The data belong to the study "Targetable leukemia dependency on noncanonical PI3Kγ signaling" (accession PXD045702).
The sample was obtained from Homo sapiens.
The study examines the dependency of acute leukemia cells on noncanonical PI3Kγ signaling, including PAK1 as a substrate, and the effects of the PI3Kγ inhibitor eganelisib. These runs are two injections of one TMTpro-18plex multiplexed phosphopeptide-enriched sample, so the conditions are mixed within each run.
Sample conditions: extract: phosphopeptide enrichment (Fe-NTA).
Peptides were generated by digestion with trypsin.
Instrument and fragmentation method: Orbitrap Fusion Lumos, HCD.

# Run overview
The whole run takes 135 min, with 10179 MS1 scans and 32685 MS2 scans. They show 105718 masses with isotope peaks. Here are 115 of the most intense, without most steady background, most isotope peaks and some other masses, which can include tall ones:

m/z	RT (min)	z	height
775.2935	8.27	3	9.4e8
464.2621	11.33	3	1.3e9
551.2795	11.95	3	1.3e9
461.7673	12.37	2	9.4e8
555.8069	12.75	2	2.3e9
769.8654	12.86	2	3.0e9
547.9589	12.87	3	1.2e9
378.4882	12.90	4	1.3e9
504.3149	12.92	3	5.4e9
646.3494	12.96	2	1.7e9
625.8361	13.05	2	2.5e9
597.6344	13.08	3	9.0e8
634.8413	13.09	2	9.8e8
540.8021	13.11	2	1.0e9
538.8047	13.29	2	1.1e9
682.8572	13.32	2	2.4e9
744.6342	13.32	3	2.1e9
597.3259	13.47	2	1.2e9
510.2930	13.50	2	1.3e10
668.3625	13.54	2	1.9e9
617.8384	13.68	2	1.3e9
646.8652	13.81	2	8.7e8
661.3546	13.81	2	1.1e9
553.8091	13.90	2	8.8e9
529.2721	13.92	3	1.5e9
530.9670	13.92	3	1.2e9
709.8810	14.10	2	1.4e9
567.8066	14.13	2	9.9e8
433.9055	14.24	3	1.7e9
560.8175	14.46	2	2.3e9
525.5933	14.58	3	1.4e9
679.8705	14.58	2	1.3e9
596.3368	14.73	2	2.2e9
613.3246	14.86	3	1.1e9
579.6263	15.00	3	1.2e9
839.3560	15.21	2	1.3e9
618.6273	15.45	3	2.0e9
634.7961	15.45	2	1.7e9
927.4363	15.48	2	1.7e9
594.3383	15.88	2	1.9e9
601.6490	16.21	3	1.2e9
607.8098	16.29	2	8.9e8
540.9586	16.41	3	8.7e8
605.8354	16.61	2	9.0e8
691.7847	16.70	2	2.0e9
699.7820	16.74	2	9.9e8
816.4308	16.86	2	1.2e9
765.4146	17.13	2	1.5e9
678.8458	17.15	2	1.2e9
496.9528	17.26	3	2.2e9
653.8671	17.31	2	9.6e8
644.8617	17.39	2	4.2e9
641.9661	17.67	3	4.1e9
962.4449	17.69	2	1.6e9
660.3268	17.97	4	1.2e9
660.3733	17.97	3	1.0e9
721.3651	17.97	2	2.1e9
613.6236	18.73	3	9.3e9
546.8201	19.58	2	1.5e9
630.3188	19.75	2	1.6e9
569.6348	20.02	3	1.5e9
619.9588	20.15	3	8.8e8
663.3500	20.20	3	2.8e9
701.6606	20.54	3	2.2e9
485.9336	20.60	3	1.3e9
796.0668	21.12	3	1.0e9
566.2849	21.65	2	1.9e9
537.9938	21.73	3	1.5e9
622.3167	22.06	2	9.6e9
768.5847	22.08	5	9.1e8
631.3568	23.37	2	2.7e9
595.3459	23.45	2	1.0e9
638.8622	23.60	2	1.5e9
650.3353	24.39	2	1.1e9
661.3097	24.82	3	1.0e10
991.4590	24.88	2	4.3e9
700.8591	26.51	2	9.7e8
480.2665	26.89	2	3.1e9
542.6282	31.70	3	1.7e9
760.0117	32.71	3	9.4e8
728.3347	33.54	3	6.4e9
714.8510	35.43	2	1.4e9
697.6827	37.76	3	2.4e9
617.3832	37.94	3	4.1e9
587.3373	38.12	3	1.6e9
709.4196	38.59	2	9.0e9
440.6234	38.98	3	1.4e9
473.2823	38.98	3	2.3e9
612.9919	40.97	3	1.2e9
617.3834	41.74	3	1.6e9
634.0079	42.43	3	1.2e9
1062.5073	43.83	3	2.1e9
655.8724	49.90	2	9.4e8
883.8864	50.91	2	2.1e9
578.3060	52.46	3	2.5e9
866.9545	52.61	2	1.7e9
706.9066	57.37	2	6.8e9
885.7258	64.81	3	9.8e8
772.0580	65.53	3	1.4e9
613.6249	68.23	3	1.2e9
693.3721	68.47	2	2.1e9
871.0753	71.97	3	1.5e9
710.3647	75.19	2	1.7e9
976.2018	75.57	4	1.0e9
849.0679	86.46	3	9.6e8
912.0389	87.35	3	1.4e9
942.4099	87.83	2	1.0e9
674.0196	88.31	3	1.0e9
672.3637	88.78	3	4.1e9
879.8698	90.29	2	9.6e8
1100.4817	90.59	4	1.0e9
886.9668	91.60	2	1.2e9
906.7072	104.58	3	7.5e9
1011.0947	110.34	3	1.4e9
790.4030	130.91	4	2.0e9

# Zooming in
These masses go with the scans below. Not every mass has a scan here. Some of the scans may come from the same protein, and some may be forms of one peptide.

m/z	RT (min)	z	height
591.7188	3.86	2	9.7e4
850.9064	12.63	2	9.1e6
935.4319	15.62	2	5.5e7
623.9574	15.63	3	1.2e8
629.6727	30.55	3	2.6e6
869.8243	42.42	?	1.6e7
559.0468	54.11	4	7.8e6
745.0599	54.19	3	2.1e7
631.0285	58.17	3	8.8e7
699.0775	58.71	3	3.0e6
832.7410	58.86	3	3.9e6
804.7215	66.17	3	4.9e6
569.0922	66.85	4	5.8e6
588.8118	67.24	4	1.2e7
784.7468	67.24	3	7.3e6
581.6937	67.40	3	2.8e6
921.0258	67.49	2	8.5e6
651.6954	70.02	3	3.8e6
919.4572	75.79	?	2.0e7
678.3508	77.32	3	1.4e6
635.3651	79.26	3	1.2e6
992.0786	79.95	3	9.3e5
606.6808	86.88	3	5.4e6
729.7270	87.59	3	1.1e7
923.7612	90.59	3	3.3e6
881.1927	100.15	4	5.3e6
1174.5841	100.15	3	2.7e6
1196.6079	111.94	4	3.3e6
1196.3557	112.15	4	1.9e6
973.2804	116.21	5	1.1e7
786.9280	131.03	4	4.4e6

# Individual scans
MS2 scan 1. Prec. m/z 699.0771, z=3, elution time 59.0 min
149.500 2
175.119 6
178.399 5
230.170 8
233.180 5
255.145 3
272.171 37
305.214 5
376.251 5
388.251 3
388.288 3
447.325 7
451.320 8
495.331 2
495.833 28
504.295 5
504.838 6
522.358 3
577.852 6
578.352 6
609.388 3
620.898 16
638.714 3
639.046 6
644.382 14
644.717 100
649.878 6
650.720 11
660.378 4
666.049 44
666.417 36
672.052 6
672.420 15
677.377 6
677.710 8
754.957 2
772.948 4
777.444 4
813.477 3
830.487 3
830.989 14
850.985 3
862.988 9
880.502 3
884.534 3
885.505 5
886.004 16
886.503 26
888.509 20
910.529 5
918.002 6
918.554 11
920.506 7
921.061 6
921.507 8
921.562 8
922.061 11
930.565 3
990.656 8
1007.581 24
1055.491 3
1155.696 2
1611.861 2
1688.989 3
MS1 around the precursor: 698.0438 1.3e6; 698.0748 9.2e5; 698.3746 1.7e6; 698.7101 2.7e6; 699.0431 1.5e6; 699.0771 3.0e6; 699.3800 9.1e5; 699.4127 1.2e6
Assigned peaks:
451.320: y(1)
522.358: y(2)
609.388: y(3)
813.477: y(5)
910.529: y(6)
1007.581: y(7)
504.295: y(7)²⁺
376.251: b(1)
754.957: y(9)-H3PO4²⁺
990.656: b(4)-H3PO4
495.833: b(4)-H3PO4²⁺
666.417: p-H3PO4³⁺
305.214: intact tag
Possible sequences: {"[TMTpro]-AIK[TMTpro]S[Phospho]PPGFSAK[TMTpro]": "very high"}

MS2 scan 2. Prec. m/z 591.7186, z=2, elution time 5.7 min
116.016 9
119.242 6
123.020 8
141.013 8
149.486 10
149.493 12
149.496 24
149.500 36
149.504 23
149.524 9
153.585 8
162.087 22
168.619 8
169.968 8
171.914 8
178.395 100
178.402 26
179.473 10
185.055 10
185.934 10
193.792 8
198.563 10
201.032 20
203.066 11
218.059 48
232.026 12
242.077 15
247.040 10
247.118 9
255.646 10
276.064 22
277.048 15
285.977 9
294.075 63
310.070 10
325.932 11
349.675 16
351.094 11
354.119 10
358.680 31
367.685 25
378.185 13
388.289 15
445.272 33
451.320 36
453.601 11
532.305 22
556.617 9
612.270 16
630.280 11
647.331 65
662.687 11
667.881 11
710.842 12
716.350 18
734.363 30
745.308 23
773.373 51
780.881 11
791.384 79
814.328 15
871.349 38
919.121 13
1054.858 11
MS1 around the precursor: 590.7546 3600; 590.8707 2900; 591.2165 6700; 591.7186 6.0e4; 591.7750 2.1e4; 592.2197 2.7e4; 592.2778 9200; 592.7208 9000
Assigned peaks:
294.075: y(2)
351.094: y(3)
630.280: b(3)
745.308: b(4)
276.064: y(2)-H2O
445.272: b(2)-H3PO4
532.305: b(3)-H3PO4
612.270: b(3)-H2O
647.331: b(4)-H3PO4
734.363: b(5)-H3PO4
814.328: b(5)-H2O
791.384: b(6)-H3PO4
871.349: b(6)-H2O
Possible sequences: {"[TMTpro]-S[Phospho]ASDSGC[Carbamidomethyl]D": "high"}

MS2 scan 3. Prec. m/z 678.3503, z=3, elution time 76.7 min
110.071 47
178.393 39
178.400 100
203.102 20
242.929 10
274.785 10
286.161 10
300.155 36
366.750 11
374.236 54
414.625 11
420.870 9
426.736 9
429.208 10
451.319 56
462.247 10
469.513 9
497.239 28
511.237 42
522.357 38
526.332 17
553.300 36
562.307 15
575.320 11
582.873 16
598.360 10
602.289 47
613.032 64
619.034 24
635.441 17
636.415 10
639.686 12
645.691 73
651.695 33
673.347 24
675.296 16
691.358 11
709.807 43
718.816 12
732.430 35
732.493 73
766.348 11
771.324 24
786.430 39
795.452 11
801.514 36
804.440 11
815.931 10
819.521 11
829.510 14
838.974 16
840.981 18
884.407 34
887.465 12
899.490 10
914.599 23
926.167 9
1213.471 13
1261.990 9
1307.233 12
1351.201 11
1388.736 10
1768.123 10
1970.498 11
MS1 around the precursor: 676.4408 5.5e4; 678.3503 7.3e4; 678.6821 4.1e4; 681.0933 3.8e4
Assigned peaks:
451.319: y(1)
522.357: y(2)
635.441: y(3)
732.493: y(4)
366.750: y(4)²⁺
899.490: y(5)
575.320: y(7)²⁺
771.324: b(4)
884.407: b(5)
511.237: b(6)²⁺
801.514: y(5)-H3PO4
914.599: y(6)-H3PO4
526.332: y(7)-H3PO4²⁺
582.873: y(8)-H3PO4²⁺
732.430: y(11)-H3PO4²⁺
673.347: b(4)-H3PO4
786.430: b(5)-H3PO4
462.247: b(6)-H3PO4²⁺
602.289: b(8)-H3PO4²⁺
645.691: p-H3PO4³⁺
110.071: immonium H
Possible sequences: {"[TMTpro]-S[Phospho]PSDLHIS[Phospho]PLAK[TMTpro]": "very high"}

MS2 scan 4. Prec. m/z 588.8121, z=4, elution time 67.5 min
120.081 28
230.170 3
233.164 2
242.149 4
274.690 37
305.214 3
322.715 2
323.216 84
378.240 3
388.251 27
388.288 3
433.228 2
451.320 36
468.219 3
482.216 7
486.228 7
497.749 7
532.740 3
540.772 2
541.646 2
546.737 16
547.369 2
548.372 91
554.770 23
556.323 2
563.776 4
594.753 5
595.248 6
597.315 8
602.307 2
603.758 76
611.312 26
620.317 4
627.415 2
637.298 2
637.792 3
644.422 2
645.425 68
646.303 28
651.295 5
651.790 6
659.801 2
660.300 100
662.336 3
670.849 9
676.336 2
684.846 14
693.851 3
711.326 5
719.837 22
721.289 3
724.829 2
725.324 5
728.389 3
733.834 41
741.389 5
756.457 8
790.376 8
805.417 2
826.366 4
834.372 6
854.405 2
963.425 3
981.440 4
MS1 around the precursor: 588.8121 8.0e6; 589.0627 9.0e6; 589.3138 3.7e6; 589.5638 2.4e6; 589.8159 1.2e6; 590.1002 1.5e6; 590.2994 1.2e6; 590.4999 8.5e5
Assigned peaks:
451.320: y(1)
548.372: y(2)
274.690: y(2)²⁺
645.425: y(3)
323.216: y(3)²⁺
486.228: b(1)
826.366: b(4)
963.425: b(5)
482.216: b(5)²⁺
546.737: b(6)²⁺
603.758: b(7)²⁺
660.300: b(8)²⁺
733.834: b(9)²⁺
790.376: b(10)²⁺
854.405: b(11)²⁺
627.415: y(3)-H2O
756.457: y(4)-NH3
728.389: b(4)-H3PO4
433.228: b(5)-H3PO4²⁺
497.749: b(6)-H3PO4²⁺
554.770: b(7)-H3PO4²⁺
594.753: b(7)-H2O²⁺
595.248: b(7)-NH3²⁺
611.312: b(8)-H3PO4²⁺
651.295: b(8)-H2O²⁺
651.790: b(8)-NH3²⁺
684.846: b(9)-H3PO4²⁺
724.829: b(9)-H2O²⁺
725.324: b(9)-NH3²⁺
741.389: b(10)-H3PO4²⁺
805.417: b(11)-H3PO4²⁺
242.149: int(LQ)
721.289: int(PENHEN)
120.081: immonium F
305.214: intact tag
Possible sequences: {"[TMTpro]-T[Phospho]PENHENLFLQPPK[TMTpro]": "very high"}

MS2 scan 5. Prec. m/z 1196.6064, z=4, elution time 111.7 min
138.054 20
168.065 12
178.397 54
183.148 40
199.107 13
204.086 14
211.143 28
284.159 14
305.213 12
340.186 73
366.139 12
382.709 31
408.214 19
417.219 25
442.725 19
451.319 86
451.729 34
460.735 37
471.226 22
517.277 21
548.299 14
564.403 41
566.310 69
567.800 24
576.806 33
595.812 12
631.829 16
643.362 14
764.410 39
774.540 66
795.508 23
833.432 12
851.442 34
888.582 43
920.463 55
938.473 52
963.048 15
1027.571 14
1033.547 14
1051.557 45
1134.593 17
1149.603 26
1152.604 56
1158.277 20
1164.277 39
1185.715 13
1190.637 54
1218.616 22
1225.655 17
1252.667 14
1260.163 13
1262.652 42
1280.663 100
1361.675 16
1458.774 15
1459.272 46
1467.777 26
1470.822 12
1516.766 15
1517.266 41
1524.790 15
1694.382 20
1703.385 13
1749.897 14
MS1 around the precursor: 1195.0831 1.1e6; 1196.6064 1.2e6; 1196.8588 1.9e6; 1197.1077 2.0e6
Assigned peaks:
451.319: y(1)
564.403: y(2)
774.540: y(4)
888.582: y(5)
1470.822: y(11)
1190.637: y(19)²⁺
1516.766: y(25)²⁺
566.310: b(3)
764.410: b(5)
851.442: b(6)
938.473: b(7)
1051.557: b(8)
1152.604: b(9)
1280.663: b(10)
1467.777: y(25)-H3PO4²⁺
548.299: b(3)-H2O
833.432: b(6)-H2O
920.463: b(7)-H2O
1033.547: b(8)-H2O
1134.593: b(9)-H2O
1262.652: b(10)-H2O
1252.667: a(10)
183.148: int(PI-CO)
199.107: int(PT)
211.143: int(PI)
340.186: int(PIE)
471.226: int(PIEM)
305.213: intact tag
1517.266: y(25)²⁺ isotope
Possible sequences: {"[TMTpro]-SSSPTSSLTQPIEMPTLSSS[Phospho]PTEERPTVGPGQQDNPLLK[TMTpro] selected as M+1": "low", "[TMTpro]-SSSPTSSLTQPIEMPTLS[Phospho]SSPTEERPTVGPGQQDNPLLK[TMTpro] selected as M+1": "very low", "[TMTpro]-SSSPTSSLTQPIEMPTLSS[Phospho]SPTEERPTVGPGQQDNPLLK[TMTpro] selected as M+1": "very low", "[TMTpro]-SSSPTSSLTQPIEMPT[Phospho]LSSSPTEERPTVGPGQQDNPLLK[TMTpro] selected as M+1": "very low"}
The fragments leave the site open.

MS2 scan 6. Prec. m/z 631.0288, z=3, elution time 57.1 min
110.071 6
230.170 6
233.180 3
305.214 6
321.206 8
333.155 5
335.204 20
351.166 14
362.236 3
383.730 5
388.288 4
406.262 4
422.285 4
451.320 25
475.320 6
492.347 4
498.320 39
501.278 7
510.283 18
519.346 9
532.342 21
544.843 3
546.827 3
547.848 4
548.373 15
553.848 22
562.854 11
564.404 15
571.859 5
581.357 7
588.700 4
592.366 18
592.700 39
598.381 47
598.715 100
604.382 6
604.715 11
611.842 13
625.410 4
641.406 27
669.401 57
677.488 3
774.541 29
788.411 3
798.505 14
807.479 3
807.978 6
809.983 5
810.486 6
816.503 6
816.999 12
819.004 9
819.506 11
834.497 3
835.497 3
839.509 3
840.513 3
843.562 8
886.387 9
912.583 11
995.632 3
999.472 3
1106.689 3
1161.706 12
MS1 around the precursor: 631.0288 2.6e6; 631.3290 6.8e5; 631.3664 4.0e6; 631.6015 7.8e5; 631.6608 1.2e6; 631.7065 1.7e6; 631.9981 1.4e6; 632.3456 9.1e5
Assigned peaks:
451.320: y(1)
564.404: y(2)
677.488: y(3)
774.541: y(4)
611.842: y(8)²⁺
362.236: b(1)
475.320: b(2)
532.342: b(3)
669.401: b(4)
335.204: b(4)²⁺
383.730: b(5)²⁺
843.562: y(5)-H3PO4
422.285: y(5)-H3PO4²⁺
562.854: y(8)-H3PO4²⁺
510.283: b(8)-H3PO4²⁺
641.406: a(4)
110.071: immonium H
305.214: intact tag
Possible sequences: {"[TMTpro]-GLGHPPSS[Phospho]PLLK[TMTpro]": "very high"}

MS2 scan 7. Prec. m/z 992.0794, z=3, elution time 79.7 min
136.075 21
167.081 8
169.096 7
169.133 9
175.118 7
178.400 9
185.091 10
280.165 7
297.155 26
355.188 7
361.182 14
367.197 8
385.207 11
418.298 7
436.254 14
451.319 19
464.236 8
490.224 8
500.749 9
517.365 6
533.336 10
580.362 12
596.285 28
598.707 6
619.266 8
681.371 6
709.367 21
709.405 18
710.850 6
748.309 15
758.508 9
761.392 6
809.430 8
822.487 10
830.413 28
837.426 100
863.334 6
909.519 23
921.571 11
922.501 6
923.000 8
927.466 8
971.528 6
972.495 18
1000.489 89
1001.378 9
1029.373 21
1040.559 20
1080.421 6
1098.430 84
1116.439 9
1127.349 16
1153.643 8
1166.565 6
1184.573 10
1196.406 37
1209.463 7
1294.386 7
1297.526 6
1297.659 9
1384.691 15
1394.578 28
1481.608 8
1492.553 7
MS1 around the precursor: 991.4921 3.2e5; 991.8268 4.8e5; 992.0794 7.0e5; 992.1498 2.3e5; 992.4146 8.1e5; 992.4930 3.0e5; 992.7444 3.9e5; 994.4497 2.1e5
Assigned peaks:
175.118: y(1)
361.182: y(3)
490.224: y(4)
619.266: y(5)
748.309: y(6)
863.334: y(7)
1294.386: y(10)
436.254: b(1)
596.285: b(2)
709.367: b(3)
837.426: b(4)
1000.489: b(5)
1184.573: b(7)
1297.659: b(8)
1384.691: b(9)
1196.406: y(10)-H3PO4
598.707: y(10)-H3PO4²⁺
1492.553: y(13)-H3PO4
1166.565: b(7)-H2O
681.371: a(3)
809.430: a(4)
972.495: a(5)
167.081: int(PS-H2O)
169.096: int(PA)
185.091: int(PS)
297.155: int(PAQ)
385.207: int(PSLS)
136.075: immonium Y
Possible sequences: {"[TMTpro]-MC[Carbamidomethyl]LQYPSLSPAQPS[Phospho]S[Phospho]DEEEGER": "very high"}

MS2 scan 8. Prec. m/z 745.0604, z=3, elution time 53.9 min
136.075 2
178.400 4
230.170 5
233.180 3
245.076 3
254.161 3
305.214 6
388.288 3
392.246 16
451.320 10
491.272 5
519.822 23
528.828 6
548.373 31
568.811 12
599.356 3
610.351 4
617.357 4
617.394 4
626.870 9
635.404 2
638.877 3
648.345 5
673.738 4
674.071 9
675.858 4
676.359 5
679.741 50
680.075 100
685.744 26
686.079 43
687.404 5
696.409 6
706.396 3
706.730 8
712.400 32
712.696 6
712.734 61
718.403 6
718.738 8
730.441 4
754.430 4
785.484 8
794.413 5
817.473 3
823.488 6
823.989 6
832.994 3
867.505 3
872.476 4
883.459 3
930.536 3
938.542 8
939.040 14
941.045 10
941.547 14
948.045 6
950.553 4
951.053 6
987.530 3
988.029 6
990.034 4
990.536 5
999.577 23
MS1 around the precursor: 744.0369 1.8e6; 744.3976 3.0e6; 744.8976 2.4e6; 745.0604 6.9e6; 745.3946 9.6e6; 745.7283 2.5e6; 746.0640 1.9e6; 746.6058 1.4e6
Assigned peaks:
451.320: y(1)
548.373: y(2)
883.459: y(5)
568.811: y(7)²⁺
392.246: b(1)
617.357: b(3)
730.441: b(4)
817.473: b(5)
675.858: b(9)²⁺
617.394: y(3)-H3PO4
785.484: y(5)-H3PO4
519.822: y(7)-H3PO4²⁺
872.476: y(13)-H3PO4²⁺
999.577: b(7)-H3PO4
626.870: b(9)-H3PO4²⁺
794.413: b(12)-H3PO4²⁺
712.400: p-H3PO4³⁺
305.214: intact tag
676.359: b(9)²⁺ isotope
712.734: p-H3PO4³⁺ isotope
Possible sequences: {"[TMTpro]-SPQLSLS[Phospho]PRPAS[Phospho]PK[TMTpro]": "high"}

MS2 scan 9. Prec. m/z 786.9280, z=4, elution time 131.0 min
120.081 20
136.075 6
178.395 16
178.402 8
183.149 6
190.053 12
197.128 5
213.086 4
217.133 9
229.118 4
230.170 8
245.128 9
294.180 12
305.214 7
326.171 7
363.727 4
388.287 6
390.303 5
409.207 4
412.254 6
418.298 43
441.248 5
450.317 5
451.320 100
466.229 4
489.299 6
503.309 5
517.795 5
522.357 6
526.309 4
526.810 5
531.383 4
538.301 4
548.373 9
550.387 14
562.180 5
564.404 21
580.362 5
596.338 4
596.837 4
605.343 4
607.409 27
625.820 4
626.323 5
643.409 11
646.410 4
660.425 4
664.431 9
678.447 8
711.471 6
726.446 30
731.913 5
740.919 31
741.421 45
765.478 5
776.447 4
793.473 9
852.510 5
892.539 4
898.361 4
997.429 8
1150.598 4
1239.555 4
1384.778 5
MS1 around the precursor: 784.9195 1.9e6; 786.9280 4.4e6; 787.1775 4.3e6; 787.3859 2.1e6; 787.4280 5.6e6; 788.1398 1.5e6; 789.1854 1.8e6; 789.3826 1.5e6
Assigned peaks:
451.320: y(1)
550.387: y(2)
607.409: y(3)
678.447: y(4)
765.478: y(5)
852.510: y(6)
740.919: y(12)²⁺
626.323: y(21)⁴⁺
418.298: b(1)
643.409: b(3)
731.913: y(12)-H2O²⁺
726.446: b(4)-H3PO4
390.303: a(1)
197.128: int(PV)
217.133: int(PF-CO)
229.118: int(LD)
245.128: int(PF)
294.180: int(PPV)
326.171: int(PLD)
441.248: int(FPPV)
538.301: int(PFPPV)
120.081: immonium F
305.214: intact tag
741.421: y(12)²⁺ isotope
Possible sequences: {"[TMTpro]-LPQT[Phospho]PLDTGIPFPPVFSTSSAGVK[TMTpro]": "high"}

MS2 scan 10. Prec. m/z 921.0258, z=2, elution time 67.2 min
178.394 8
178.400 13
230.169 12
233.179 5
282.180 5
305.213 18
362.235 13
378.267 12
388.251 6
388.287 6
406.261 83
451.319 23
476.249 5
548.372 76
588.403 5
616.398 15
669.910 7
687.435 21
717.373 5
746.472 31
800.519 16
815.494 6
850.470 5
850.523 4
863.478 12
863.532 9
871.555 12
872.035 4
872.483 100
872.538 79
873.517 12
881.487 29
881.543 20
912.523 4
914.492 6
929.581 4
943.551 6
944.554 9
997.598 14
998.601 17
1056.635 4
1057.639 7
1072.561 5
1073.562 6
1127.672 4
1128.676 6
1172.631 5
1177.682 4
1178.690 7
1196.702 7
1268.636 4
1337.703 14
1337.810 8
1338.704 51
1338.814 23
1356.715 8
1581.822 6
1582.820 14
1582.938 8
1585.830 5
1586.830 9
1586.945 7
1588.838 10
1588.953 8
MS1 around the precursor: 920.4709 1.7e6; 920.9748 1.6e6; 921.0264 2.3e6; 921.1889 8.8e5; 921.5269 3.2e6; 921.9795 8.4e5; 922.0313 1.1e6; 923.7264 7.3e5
Assigned peaks:
451.319: y(1)
548.372: y(2)
746.472: y(4)
406.261: b(1)
616.398: b(3)
687.435: b(4)
800.519: b(5)
871.555: b(6)
815.494: y(5)-H3PO4
943.551: y(7)-H3PO4
1056.635: y(8)-H3PO4
1127.672: y(9)-H3PO4
1337.810: y(11)-H3PO4
997.598: b(8)-H3PO4
378.267: a(1)
588.403: a(3)
872.035: p-H3PO4²⁺
282.180: int(PLA)
305.213: intact tag
998.601: b(8)-H3PO4 isotope
1128.676: y(9)-H3PO4 isotope
Possible sequences: {"[TMTpro]-TPLALAGS[Phospho]PTPK[TMTpro]": "very high"}

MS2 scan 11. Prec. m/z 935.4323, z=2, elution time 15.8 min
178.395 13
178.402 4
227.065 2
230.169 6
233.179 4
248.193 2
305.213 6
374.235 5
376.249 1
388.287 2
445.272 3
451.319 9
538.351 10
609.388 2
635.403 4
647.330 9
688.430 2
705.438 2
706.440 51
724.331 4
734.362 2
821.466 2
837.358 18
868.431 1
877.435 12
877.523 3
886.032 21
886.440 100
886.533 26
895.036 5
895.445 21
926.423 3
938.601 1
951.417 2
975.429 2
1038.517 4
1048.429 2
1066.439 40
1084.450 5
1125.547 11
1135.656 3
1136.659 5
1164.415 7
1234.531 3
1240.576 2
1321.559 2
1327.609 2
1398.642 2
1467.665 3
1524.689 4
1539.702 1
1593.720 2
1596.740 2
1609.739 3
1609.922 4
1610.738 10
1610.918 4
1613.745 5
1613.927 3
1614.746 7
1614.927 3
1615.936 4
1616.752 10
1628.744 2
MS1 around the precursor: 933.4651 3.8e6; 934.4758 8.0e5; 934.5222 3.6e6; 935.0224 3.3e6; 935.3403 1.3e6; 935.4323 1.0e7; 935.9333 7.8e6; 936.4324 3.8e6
Assigned peaks:
451.319: y(1)
538.351: y(2)
609.388: y(3)
706.440: y(4)
821.466: y(5)
1038.517: y(7)
1125.547: y(8)
1240.576: y(9)
1327.609: y(10)
1398.642: y(11)
1164.415: b(8)
688.430: y(4)-H2O
445.272: b(2)-H3PO4
647.330: b(4)-H3PO4
734.362: b(5)-H3PO4
951.417: b(7)-H3PO4
1066.439: b(8)-H3PO4
1234.531: b(10)-H3PO4
1321.559: b(11)-H3PO4
886.440: p-H3PO4²⁺
926.423: p-H2O²⁺
305.213: intact tag
Possible sequences: {"[TMTpro]-S[Phospho]ASDSGC[Carbamidomethyl]DPASK[TMTpro]": "very high"}

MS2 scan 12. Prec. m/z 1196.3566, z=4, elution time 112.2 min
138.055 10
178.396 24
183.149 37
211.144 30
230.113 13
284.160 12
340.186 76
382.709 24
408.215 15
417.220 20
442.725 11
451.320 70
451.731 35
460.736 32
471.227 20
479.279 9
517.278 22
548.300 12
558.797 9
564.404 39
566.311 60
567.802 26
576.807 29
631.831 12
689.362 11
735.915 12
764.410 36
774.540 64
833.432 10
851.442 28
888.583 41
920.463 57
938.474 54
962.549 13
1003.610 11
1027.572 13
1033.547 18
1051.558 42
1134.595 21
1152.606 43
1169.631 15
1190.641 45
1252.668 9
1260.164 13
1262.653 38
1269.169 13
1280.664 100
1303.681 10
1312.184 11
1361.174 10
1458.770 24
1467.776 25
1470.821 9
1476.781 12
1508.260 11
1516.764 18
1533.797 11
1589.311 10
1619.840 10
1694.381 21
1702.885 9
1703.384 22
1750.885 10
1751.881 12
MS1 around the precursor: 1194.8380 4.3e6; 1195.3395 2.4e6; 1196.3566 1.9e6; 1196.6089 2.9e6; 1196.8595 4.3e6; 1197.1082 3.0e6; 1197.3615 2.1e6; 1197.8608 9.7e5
Assigned peaks:
451.320: y(1)
564.404: y(2)
774.540: y(4)
888.583: y(5)
1003.610: y(6)
1470.821: y(11)
735.915: y(11)²⁺
962.549: y(15)²⁺
1190.641: y(19)²⁺
1361.174: y(22)²⁺
1516.764: y(25)²⁺
1751.881: y(29)²⁺
479.279: b(2)
566.311: b(3)
764.410: b(5)
851.442: b(6)
938.474: b(7)
1051.558: b(8)
1152.606: b(9)
1280.664: b(10)
1619.840: b(13)
1750.885: b(14)
1312.184: y(22)-H3PO4²⁺
1467.776: y(25)-H3PO4²⁺
1508.260: y(25)-NH3²⁺
1702.885: y(29)-H3PO4²⁺
548.300: b(3)-H2O
833.432: b(6)-H2O
920.463: b(7)-H2O
1033.547: b(8)-H2O
1134.595: b(9)-H2O
1262.653: b(10)-H2O
1252.668: a(10)
183.149: int(PI-CO)
211.144: int(PI)
230.113: int(TQ)
340.186: int(PIE)
471.227: int(PIEM)
1703.384: y(29)-H3PO4²⁺ isotope
Possible sequences: {"[TMTpro]-SSSPTSSLTQPIEMPTLSSS[Phospho]PTEERPTVGPGQQDNPLLK[TMTpro]": "moderate", "[TMTpro]-SSSPTSSLTQPIEMPTLSS[Phospho]SPTEERPTVGPGQQDNPLLK[TMTpro]": "very low", "[TMTpro]-SSSPTSSLTQPIEMPTLS[Phospho]SSPTEERPTVGPGQQDNPLLK[TMTpro]": "very low"}
The fragments leave the site open.

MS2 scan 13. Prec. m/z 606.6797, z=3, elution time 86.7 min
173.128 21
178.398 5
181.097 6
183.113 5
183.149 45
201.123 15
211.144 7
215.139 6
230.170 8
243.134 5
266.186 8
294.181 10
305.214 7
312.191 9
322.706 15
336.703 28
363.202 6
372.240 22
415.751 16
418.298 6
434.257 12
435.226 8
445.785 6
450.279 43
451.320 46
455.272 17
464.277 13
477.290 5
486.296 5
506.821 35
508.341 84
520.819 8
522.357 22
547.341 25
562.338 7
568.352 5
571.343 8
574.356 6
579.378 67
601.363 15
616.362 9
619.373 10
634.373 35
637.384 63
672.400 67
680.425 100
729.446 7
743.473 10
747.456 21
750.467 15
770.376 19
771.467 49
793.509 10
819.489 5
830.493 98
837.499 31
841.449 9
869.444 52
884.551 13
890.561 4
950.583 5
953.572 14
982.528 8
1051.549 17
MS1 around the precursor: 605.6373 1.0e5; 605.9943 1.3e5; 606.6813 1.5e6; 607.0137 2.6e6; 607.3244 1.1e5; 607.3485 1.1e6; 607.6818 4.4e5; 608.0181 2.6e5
Assigned peaks:
451.320: y(1)
522.357: y(2)
579.378: y(3)
680.425: y(4)
793.509: y(5)
890.561: y(6)
445.785: y(6)²⁺
434.257: b(1)
547.341: b(2)
634.373: b(3)
747.456: b(4)
616.362: b(3)-H2O
729.446: b(4)-H2O
830.493: b(5)-H3PO4
294.181: int(PIT-H2O)
312.191: int(PIT)
305.214: intact tag
Possible sequences: {"[TMTpro]-ELSLT[Phospho]PITGAK[TMTpro]": "very high"}

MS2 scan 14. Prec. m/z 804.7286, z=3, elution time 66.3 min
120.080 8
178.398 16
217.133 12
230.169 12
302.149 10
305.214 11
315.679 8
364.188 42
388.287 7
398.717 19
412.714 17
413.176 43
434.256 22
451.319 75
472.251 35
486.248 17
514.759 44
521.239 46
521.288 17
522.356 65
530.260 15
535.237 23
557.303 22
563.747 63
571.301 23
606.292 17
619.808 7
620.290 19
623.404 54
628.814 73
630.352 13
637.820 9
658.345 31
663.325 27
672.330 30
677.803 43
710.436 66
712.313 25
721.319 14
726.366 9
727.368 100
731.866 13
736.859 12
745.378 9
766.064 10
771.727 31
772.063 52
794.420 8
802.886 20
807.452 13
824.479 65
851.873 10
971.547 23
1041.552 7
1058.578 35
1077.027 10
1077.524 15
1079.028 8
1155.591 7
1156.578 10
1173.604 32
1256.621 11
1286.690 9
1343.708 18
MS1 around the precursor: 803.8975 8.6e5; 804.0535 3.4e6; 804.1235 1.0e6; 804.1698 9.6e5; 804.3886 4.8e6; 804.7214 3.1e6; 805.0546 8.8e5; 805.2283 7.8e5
Assigned peaks:
451.319: y(1)
522.356: y(2)
623.404: y(3)
710.436: y(4)
824.479: y(5)
971.547: y(6)
1058.578: y(7)
1173.604: y(8)
1286.690: y(9)
1343.708: y(10)
794.420: y(12)²⁺
434.256: b(1)
521.288: b(2)
658.345: b(3)
413.176: b(4)²⁺
535.237: b(6)²⁺
563.747: b(7)²⁺
620.290: b(8)²⁺
677.803: b(9)²⁺
721.319: b(10)²⁺
851.873: b(12)²⁺
807.452: y(5)-NH3
1041.552: y(7)-NH3
1155.591: y(8)-H2O
1156.578: y(8)-NH3
727.368: b(4)-H3PO4
364.188: b(4)-H3PO4²⁺
412.714: b(5)-H3PO4²⁺
486.248: b(6)-H3PO4²⁺
514.759: b(7)-H3PO4²⁺
571.301: b(8)-H3PO4²⁺
1256.621: b(9)-H3PO4
628.814: b(9)-H3PO4²⁺
672.330: b(10)-H3PO4²⁺
712.313: b(10)-H2O²⁺
802.886: b(12)-H3PO4²⁺
630.352: a(3)
772.063: p-H3PO4³⁺
302.149: int(PFG)
530.260: int(PFGLD)
120.080: immonium F
305.214: intact tag
Possible sequences: {"[TMTpro]-ESHS[Phospho]PFGLDSFNSTAK[TMTpro]": "very high"}

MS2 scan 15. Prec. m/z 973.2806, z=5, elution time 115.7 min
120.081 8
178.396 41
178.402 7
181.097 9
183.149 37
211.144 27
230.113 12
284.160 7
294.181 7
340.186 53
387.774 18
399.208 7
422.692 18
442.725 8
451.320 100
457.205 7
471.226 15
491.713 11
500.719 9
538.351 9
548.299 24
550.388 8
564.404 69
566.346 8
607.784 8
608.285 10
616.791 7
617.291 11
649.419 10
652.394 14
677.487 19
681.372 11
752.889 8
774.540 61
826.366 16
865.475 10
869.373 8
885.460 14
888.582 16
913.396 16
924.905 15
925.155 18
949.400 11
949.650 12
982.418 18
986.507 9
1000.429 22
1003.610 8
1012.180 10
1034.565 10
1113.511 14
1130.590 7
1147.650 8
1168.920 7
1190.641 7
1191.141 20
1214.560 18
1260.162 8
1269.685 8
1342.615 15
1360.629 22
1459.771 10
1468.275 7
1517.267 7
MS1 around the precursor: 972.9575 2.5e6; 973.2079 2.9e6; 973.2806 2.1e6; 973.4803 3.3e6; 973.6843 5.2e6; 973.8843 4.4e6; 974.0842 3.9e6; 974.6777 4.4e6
Assigned peaks:
451.320: y(1)
564.404: y(2)
677.487: y(3)
774.540: y(4)
387.774: y(4)²⁺
888.582: y(5)
1003.610: y(6)
1190.641: y(19)²⁺
1468.275: y(25)-NH3²⁺
548.299: b(3)-H3PO4
826.366: b(5)-H2O
913.396: b(6)-H3PO4
1000.429: b(7)-H3PO4
1113.511: b(8)-H3PO4
1214.560: b(9)-H3PO4
1342.615: b(10)-H3PO4
183.149: int(PI-CO)
211.144: int(PI)
230.113: int(TQ)
340.186: int(PIE)
471.226: int(PIEM)
Possible sequences: {"[TMTpro]-SSS[Phospho]PTS[Phospho]SLTQPIEMPTLSSSPTEERPTVGPGQQDNPLLK[TMTpro]": "low", "[TMTpro]-SSS[Phospho]PT[Phospho]SSLTQPIEMPTLSSSPTEERPTVGPGQQDNPLLK[TMTpro]": "very low", "[TMTpro]-SS[Phospho]SPTS[Phospho]SLTQPIEMPTLSSSPTEERPTVGPGQQDNPLLK[TMTpro]": "very low", "[TMTpro]-S[Phospho]SSPTS[Phospho]SLTQPIEMPTLSSSPTEERPTVGPGQQDNPLLK[TMTpro]": "very low"}
The fragments leave the site open.

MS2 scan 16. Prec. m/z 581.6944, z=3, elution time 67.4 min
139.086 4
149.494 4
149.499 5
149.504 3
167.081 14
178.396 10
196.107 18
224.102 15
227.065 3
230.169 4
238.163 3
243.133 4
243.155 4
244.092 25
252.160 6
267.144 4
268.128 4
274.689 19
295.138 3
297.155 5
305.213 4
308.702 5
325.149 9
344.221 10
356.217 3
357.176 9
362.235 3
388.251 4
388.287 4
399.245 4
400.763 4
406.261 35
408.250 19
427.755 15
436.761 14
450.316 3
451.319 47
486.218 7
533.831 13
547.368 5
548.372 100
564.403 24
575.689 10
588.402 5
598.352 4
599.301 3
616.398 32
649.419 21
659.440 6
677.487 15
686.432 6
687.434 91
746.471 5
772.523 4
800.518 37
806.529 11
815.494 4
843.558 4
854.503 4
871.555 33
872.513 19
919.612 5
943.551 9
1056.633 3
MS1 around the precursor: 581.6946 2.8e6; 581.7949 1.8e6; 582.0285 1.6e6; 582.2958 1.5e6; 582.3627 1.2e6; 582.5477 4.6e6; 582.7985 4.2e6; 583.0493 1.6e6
Against scan 10, the neutral mass is about 97.98 Da lighter. Recurring here: scan 10's b(1), b(3), b(4), b(5), b(6), y(1), y(2) and y(4).
Assigned peaks:
451.319: y(1)
548.372: y(2)
274.689: y(2)²⁺
649.419: y(3)
746.471: y(4)
815.494: y(5)
408.250: y(5)²⁺
872.513: y(6)
436.761: y(6)²⁺
943.551: y(7)
1056.633: y(8)
406.261: b(1)
616.398: b(3)
687.434: b(4)
800.518: b(5)
871.555: b(6)
399.245: y(5)-H2O²⁺
854.503: y(6)-H2O
427.755: y(6)-H2O²⁺
588.402: a(3)
659.440: a(4)
772.523: a(5)
843.558: a(6)
575.689: p-H2O³⁺
139.086: int(S[Dehydrated]P-CO)
167.081: int(S[Dehydrated]P)
224.102: int(GS[Dehydrated]P)
268.128: int(S[Dehydrated]PT)
295.138: int(AGS[Dehydrated]P)
325.149: int(GS[Dehydrated]PT)
305.213: intact tag
Possible sequences: {"[TMTpro]-TPLALAGS[Dehydrated]PTPK[TMTpro]": "high"}

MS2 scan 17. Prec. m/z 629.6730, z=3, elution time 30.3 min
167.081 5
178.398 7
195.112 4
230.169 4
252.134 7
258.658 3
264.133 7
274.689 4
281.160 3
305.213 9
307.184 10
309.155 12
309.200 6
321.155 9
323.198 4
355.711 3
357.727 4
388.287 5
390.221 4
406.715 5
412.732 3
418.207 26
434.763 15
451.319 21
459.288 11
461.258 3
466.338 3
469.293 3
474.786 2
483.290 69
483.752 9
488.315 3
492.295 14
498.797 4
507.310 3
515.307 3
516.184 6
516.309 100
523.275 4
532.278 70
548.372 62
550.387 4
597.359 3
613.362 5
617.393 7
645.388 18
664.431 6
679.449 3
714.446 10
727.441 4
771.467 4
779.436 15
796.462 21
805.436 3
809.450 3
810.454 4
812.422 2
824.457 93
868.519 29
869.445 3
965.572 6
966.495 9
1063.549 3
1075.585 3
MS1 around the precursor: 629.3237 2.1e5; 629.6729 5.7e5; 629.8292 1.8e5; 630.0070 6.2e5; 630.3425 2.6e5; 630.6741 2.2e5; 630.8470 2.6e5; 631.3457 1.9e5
Assigned peaks:
451.319: y(1)
548.372: y(2)
274.689: y(2)²⁺
812.422: y(4)
406.715: y(4)²⁺
869.445: y(5)
966.495: y(6)
483.752: y(6)²⁺
1063.549: y(7)
532.278: y(7)²⁺
459.288: b(2)
516.309: b(3)
613.362: b(4)
824.457: b(6)
1075.585: b(9)
617.393: y(3)-H3PO4
309.200: y(3)-H3PO4²⁺
714.446: y(4)-H3PO4
357.727: y(4)-H3PO4²⁺
771.467: y(5)-H3PO4
868.519: y(6)-H3PO4
434.763: y(6)-H3PO4²⁺
965.572: y(7)-H3PO4
483.290: y(7)-H3PO4²⁺
523.275: y(7)-H2O²⁺
488.315: a(3)
796.462: a(6)
195.112: int(PP)
252.134: int(GPP)
309.155: int(PPN)
516.184: int(PPGPS[Phospho])
305.213: intact tag
Possible sequences: {"[TMTpro]-PGGPPNPPGPS[Phospho]PK[TMTpro]": "very high"}

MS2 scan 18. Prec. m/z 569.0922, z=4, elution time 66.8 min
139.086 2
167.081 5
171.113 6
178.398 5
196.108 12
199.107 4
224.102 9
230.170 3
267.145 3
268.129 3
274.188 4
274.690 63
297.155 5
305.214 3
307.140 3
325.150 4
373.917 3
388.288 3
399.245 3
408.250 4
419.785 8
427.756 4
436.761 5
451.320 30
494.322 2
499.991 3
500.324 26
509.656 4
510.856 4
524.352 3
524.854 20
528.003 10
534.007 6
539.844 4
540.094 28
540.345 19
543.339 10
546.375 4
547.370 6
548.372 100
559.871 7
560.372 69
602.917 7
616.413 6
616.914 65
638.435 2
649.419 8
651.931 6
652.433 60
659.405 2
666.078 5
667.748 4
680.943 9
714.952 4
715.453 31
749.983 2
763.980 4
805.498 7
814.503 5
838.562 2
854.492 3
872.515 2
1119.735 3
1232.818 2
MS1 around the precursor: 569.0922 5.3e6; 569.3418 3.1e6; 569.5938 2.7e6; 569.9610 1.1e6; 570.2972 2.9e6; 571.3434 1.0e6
Compared with scan 10, this peptide measures about 432.30 Da heavier. Shared peaks include that scan's y(1) and y(2). Moved by the same mass: that scan's b(1) to 838.562 (b(2) here), b(4) to 1119.735 (b(5) here), b(5) to 1232.818 (b(6) here).
Assigned peaks:
451.320: y(1)
548.372: y(2)
274.690: y(2)²⁺
649.419: y(3)
838.562: b(2)
419.785: b(2)²⁺
524.854: b(4)²⁺
1119.735: b(5)
560.372: b(5)²⁺
1232.818: b(6)
616.914: b(6)²⁺
652.433: b(7)²⁺
680.943: b(8)²⁺
408.250: y(5)-H3PO4²⁺
872.515: y(6)-H3PO4
436.761: y(6)-H3PO4²⁺
715.453: b(9)-H3PO4²⁺
763.980: b(10)-H3PO4²⁺
814.503: b(11)-H3PO4²⁺
854.492: b(11)-H2O²⁺
171.113: int(TP-CO)
199.107: int(TP)
305.214: intact tag
Possible sequences: {"[TMTpro]-K[TMTpro]TPLALAGS[Phospho]PTPK[TMTpro]": "very high"}

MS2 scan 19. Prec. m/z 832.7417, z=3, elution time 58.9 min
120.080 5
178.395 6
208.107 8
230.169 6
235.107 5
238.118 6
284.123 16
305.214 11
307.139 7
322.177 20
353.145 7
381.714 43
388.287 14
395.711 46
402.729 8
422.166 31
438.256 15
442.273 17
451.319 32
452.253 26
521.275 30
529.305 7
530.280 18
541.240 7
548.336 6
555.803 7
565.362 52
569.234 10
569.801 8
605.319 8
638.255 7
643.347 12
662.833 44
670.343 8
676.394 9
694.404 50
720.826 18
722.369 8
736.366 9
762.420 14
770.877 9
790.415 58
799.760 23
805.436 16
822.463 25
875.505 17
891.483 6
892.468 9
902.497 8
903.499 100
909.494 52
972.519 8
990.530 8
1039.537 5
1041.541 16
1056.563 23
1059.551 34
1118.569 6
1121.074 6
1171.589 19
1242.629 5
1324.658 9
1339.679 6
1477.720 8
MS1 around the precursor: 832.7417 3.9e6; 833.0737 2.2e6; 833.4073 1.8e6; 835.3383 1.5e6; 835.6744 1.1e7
Assigned peaks:
451.319: y(1)
565.362: y(2)
694.404: y(3)
822.463: y(4)
909.494: y(5)
1056.563: y(6)
1171.589: y(7)
1242.629: y(8)
1339.679: y(9)
670.343: y(9)²⁺
442.273: b(1)
529.305: b(2)
643.347: b(4)
322.177: b(4)²⁺
790.415: b(5)
395.711: b(5)²⁺
903.499: b(6)
452.253: b(6)²⁺
990.530: b(7)
720.826: b(11)²⁺
548.336: y(2)-NH3
676.394: y(3)-H2O
805.436: y(4)-NH3
402.729: y(4)-H2O²⁺
891.483: y(5)-H2O
892.468: y(5)-NH3
1039.537: y(6)-NH3
972.519: b(7)-H2O
1059.551: b(8)-H3PO4
530.280: b(8)-H3PO4²⁺
762.420: a(5)
875.505: a(6)
235.107: int(FS)
284.123: int(PAD)
120.080: immonium F
305.214: intact tag
Possible sequences: {"[TMTpro]-HSGGFLSS[Phospho]PADFSQENK[TMTpro]": "very high"}

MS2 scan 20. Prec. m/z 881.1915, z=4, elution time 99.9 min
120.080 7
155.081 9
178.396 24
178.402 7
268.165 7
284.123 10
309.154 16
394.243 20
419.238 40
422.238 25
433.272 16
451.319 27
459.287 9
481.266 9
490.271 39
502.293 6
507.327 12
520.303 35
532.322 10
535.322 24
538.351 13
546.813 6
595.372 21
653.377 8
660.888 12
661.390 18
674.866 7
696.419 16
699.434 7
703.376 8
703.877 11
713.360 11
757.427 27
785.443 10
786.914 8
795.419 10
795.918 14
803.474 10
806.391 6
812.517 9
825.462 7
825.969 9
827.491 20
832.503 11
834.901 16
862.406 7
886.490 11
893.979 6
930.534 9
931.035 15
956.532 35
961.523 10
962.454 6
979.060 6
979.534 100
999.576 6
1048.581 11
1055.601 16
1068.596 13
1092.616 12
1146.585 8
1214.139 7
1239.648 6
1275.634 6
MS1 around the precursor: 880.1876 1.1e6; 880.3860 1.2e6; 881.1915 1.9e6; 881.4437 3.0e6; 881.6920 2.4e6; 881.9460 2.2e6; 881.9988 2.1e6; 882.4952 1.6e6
Assigned peaks:
451.319: y(1)
538.351: y(2)
595.372: y(3)
696.419: y(4)
825.462: y(5)
979.534: y(7)
490.271: y(7)²⁺
1092.616: y(8)
546.813: y(8)²⁺
757.427: y(13)²⁺
433.272: b(1)
520.303: b(2)
827.491: b(5)
956.532: b(6)
1055.601: b(7)
961.523: y(7)-H2O
481.266: y(7)-H2O²⁺
502.293: b(2)-H2O
1239.648: b(9)-H3PO4
155.081: int(PG)
268.165: int(PGL)
284.123: int(EPG)
309.154: int(PGPG)
422.238: int(PGPGL)
535.322: int(PGPGLL)
Possible sequences: {"[TMTpro]-QSPPLEVS[Phospho]DGEADGLEPGPGLLPGETGSK[TMTpro]": "very high"}

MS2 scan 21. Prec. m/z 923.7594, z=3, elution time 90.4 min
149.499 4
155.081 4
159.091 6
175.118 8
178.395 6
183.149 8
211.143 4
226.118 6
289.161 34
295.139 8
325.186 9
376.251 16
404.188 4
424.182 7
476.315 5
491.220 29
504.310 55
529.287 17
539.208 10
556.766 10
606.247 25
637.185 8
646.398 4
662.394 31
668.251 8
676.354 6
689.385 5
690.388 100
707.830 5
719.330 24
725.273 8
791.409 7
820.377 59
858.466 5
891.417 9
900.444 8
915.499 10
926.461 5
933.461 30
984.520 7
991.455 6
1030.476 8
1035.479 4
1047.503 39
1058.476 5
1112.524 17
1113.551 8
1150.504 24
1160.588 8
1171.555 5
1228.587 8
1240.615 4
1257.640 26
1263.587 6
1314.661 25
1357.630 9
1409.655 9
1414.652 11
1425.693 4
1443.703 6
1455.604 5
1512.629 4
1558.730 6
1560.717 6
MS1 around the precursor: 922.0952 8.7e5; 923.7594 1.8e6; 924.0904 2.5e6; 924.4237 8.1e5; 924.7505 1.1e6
Assigned peaks:
175.118: y(1)
289.161: y(3)
404.188: y(4)
491.220: y(5)
606.247: y(6)
719.330: y(7)
820.377: y(8)
933.461: y(9)
1047.503: y(10)
1160.588: y(11)
1257.640: y(12)
1314.661: y(13)
1443.703: y(14)
1558.730: y(15)
376.251: b(1)
504.310: b(2)
690.388: b(3)
915.499: b(5)
1455.604: b(9)
1512.629: b(10)
1030.476: y(10)-NH3
1240.615: y(12)-NH3
1425.693: y(14)-H2O
991.455: y(19)-H3PO4²⁺
984.520: b(6)-H3PO4
1228.587: b(8)-H3PO4
1357.630: b(9)-H3PO4
1414.652: b(10)-H3PO4
476.315: a(2)
662.394: a(3)
155.081: int(GP)
183.149: int(PL-CO)
211.143: int(PL)
226.118: int(PQ)
325.186: int(PLN)
637.185: int(PQS[Phospho]ED)
159.091: immonium W
Possible sequences: {"[TMTpro]-AQWPQS[Phospho]EDEGPLNLTLDSDGGR": "very high"}

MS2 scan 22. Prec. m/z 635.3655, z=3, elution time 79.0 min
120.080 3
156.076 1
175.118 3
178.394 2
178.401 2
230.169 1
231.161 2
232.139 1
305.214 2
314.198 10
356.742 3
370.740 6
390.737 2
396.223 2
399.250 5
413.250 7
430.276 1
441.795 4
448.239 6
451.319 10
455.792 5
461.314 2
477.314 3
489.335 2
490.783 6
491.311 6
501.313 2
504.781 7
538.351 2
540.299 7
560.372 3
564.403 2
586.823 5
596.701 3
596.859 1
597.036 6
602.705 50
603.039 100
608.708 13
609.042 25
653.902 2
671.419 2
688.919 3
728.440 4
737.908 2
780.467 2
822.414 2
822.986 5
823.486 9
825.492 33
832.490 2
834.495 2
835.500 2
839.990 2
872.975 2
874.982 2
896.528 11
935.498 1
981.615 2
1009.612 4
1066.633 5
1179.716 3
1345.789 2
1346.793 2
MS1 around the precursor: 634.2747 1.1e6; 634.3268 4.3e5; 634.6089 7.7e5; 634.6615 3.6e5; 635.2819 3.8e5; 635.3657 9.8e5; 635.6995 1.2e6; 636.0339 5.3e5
Assigned peaks:
175.118: y(1)
232.139: y(2)
430.276: y(4)
501.313: y(5)
671.419: y(7)
728.440: y(8)
825.492: y(9)
413.250: y(9)²⁺
896.528: y(10)
1009.612: y(11)
1066.633: y(12)
1179.716: y(13)
461.314: b(1)
231.161: b(1)²⁺
448.239: b(5)²⁺
504.781: b(6)²⁺
540.299: b(7)²⁺
737.908: b(12)²⁺
1345.789: y(15)-H3PO4
314.198: b(3)-H3PO4²⁺
370.740: b(4)-H3PO4²⁺
399.250: b(5)-H3PO4²⁺
455.792: b(6)-H3PO4²⁺
981.615: b(7)-H3PO4
491.311: b(7)-H3PO4²⁺
596.859: b(10)-H3PO4²⁺
688.919: b(12)-H3PO4²⁺
602.705: p-H3PO4³⁺
396.223: int(PGGLA)
305.214: intact tag
603.039: p-H3PO4³⁺ isotope
1346.793: y(15)-H3PO4 isotope
Possible sequences: {"[TMTpro]-RPS[Phospho]LGLAPGGLAVVGR": "very high"}

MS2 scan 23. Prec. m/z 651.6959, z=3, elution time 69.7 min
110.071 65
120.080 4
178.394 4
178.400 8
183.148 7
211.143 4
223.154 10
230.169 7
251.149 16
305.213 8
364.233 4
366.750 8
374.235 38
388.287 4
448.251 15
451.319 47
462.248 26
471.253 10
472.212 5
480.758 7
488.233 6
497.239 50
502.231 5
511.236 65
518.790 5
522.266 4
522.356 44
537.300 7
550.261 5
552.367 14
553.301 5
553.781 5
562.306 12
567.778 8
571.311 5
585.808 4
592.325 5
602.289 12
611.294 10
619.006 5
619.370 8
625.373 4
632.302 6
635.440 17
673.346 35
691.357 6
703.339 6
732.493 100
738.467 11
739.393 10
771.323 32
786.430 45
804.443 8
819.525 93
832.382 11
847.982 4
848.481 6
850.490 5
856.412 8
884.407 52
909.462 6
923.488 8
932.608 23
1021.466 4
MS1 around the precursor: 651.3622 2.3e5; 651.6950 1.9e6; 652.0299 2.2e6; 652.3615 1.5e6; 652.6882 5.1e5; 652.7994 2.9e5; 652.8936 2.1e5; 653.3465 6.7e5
Compared with scan 3, the neutral mass is about 79.96 Da lighter. The peaks in common include scan 3's b(4), b(5), b(6)²⁺, y(1), y(2), y(3), y(4) and y(4)²⁺. Shifted by that mass: scan 3's y(5) to 819.525.
Assigned peaks:
451.319: y(1)
522.356: y(2)
635.440: y(3)
732.493: y(4)
366.750: y(4)²⁺
819.525: y(5)
932.608: y(6)
472.212: b(1)
771.323: b(4)
884.407: b(5)
1021.466: b(6)
511.236: b(6)²⁺
567.778: b(7)²⁺
611.294: b(8)²⁺
673.346: b(4)-H3PO4
786.430: b(5)-H3PO4
923.488: b(6)-H3PO4
462.248: b(6)-H3PO4²⁺
502.231: b(6)-H2O²⁺
518.790: b(7)-H3PO4²⁺
562.306: b(8)-H3PO4²⁺
602.289: b(8)-H2O²⁺
856.412: a(5)
183.148: int(PL-CO)
211.143: int(PL)
223.154: int(LH-CO)
251.149: int(LH)
364.233: int(LHI)
550.261: int(PSDLH)
110.071: immonium H
305.213: intact tag
Possible sequences: {"[TMTpro]-S[Phospho]PSDLHISPLAK[TMTpro]": "very high"}

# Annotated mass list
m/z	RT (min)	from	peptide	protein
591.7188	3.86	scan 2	[TMTpro]-S[Phospho]ASDSGC[Carbamidomethyl]D	KDM3B
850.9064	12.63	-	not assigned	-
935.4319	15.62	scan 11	[TMTpro]-S[Phospho]ASDSGC[Carbamidomethyl]DPASK[TMTpro]	KDM3B
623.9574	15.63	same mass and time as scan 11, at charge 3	[TMTpro]-S[Phospho]ASDSGC[Carbamidomethyl]DPASK[TMTpro]	KDM3B
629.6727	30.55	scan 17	[TMTpro]-PGGPPNPPGPS[Phospho]PK[TMTpro]	WIZ
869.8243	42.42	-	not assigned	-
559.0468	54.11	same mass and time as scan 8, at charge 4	[TMTpro]-SPQLSLS[Phospho]PRPAS[Phospho]PK[TMTpro]	WIZ
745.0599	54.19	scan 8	[TMTpro]-SPQLSLS[Phospho]PRPAS[Phospho]PK[TMTpro]	WIZ
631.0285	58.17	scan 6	[TMTpro]-GLGHPPSS[Phospho]PLLK[TMTpro]	WIZ
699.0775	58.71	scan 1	[TMTpro]-AIK[TMTpro]S[Phospho]PPGFSAK[TMTpro]	WIZ
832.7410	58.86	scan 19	[TMTpro]-HSGGFLSS[Phospho]PADFSQENK[TMTpro]	KDM3B
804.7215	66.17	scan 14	[TMTpro]-ESHS[Phospho]PFGLDSFNSTAK[TMTpro]	KDM3B
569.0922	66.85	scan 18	[TMTpro]-K[TMTpro]TPLALAGS[Phospho]PTPK[TMTpro]	WIZ
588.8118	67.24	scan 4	[TMTpro]-T[Phospho]PENHENLFLQPPK[TMTpro]	KDM3B
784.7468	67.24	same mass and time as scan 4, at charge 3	[TMTpro]-T[Phospho]PENHENLFLQPPK[TMTpro]	KDM3B
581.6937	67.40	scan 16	[TMTpro]-TPLALAGS[Dehydrated]PTPK[TMTpro]	WIZ
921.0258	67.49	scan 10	[TMTpro]-TPLALAGS[Phospho]PTPK[TMTpro]	WIZ
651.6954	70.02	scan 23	[TMTpro]-S[Phospho]PSDLHISPLAK[TMTpro]	WIZ
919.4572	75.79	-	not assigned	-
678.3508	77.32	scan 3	[TMTpro]-S[Phospho]PSDLHIS[Phospho]PLAK[TMTpro]	WIZ
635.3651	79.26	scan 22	[TMTpro]-RPS[Phospho]LGLAPGGLAVVGR	WIZ
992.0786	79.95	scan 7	[TMTpro]-MC[Carbamidomethyl]LQYPSLSPAQPS[Phospho]S[Phospho]DEEEGER	SPI1
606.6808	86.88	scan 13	[TMTpro]-ELSLT[Phospho]PITGAK[TMTpro]	WIZ
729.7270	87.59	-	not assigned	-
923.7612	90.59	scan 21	[TMTpro]-AQWPQS[Phospho]EDEGPLNLTLDSDGGR	a variant or close relative of WIZ
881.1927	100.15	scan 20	[TMTpro]-QSPPLEVS[Phospho]DGEADGLEPGPGLLPGETGSK[TMTpro]	SPI1
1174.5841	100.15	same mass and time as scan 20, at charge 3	[TMTpro]-QSPPLEVS[Phospho]DGEADGLEPGPGLLPGETGSK[TMTpro]	SPI1
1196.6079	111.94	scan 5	[TMTpro]-SSSPTSSLTQPIEMPTLSSS[Phospho]PTEERPTVGPGQQDNPLLK[TMTpro] selected as M+1 (site uncertain)	KDM3B
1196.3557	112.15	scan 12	[TMTpro]-SSSPTSSLTQPIEMPTLSSS[Phospho]PTEERPTVGPGQQDNPLLK[TMTpro] (site uncertain)	KDM3B
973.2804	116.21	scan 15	[TMTpro]-SSS[Phospho]PTS[Phospho]SLTQPIEMPTLSSSPTEERPTVGPGQQDNPLLK[TMTpro] (only a guess)	KDM3B, if the peptide is right
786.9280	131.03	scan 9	[TMTpro]-LPQT[Phospho]PLDTGIPFPPVFSTSSAGVK[TMTpro]	KDM3B

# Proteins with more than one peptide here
- Scans 1, 3, 6, 8, 10, 13, 16, 17, 18, 21, 22 and 23: 10 peptides of Protein Wiz (WIZ, O95785) or of its close relatives.
- Scans 2, 4, 5, 9, 11, 12, 14 and 19: 7 peptides of Lysine-specific demethylase 3B (KDM3B, Q7LBC6). These scans cover residues 289-300, 614-627, 725-763, 772-788, 1250-1265 and 1304-1327 of its 1761 residues. Scan 15 may belong here too.
- Scans 7 and 20: 2 peptides of Transcription factor PU.1 (SPI1, P17947). These scans cover residues 117-167 of its 270 residues.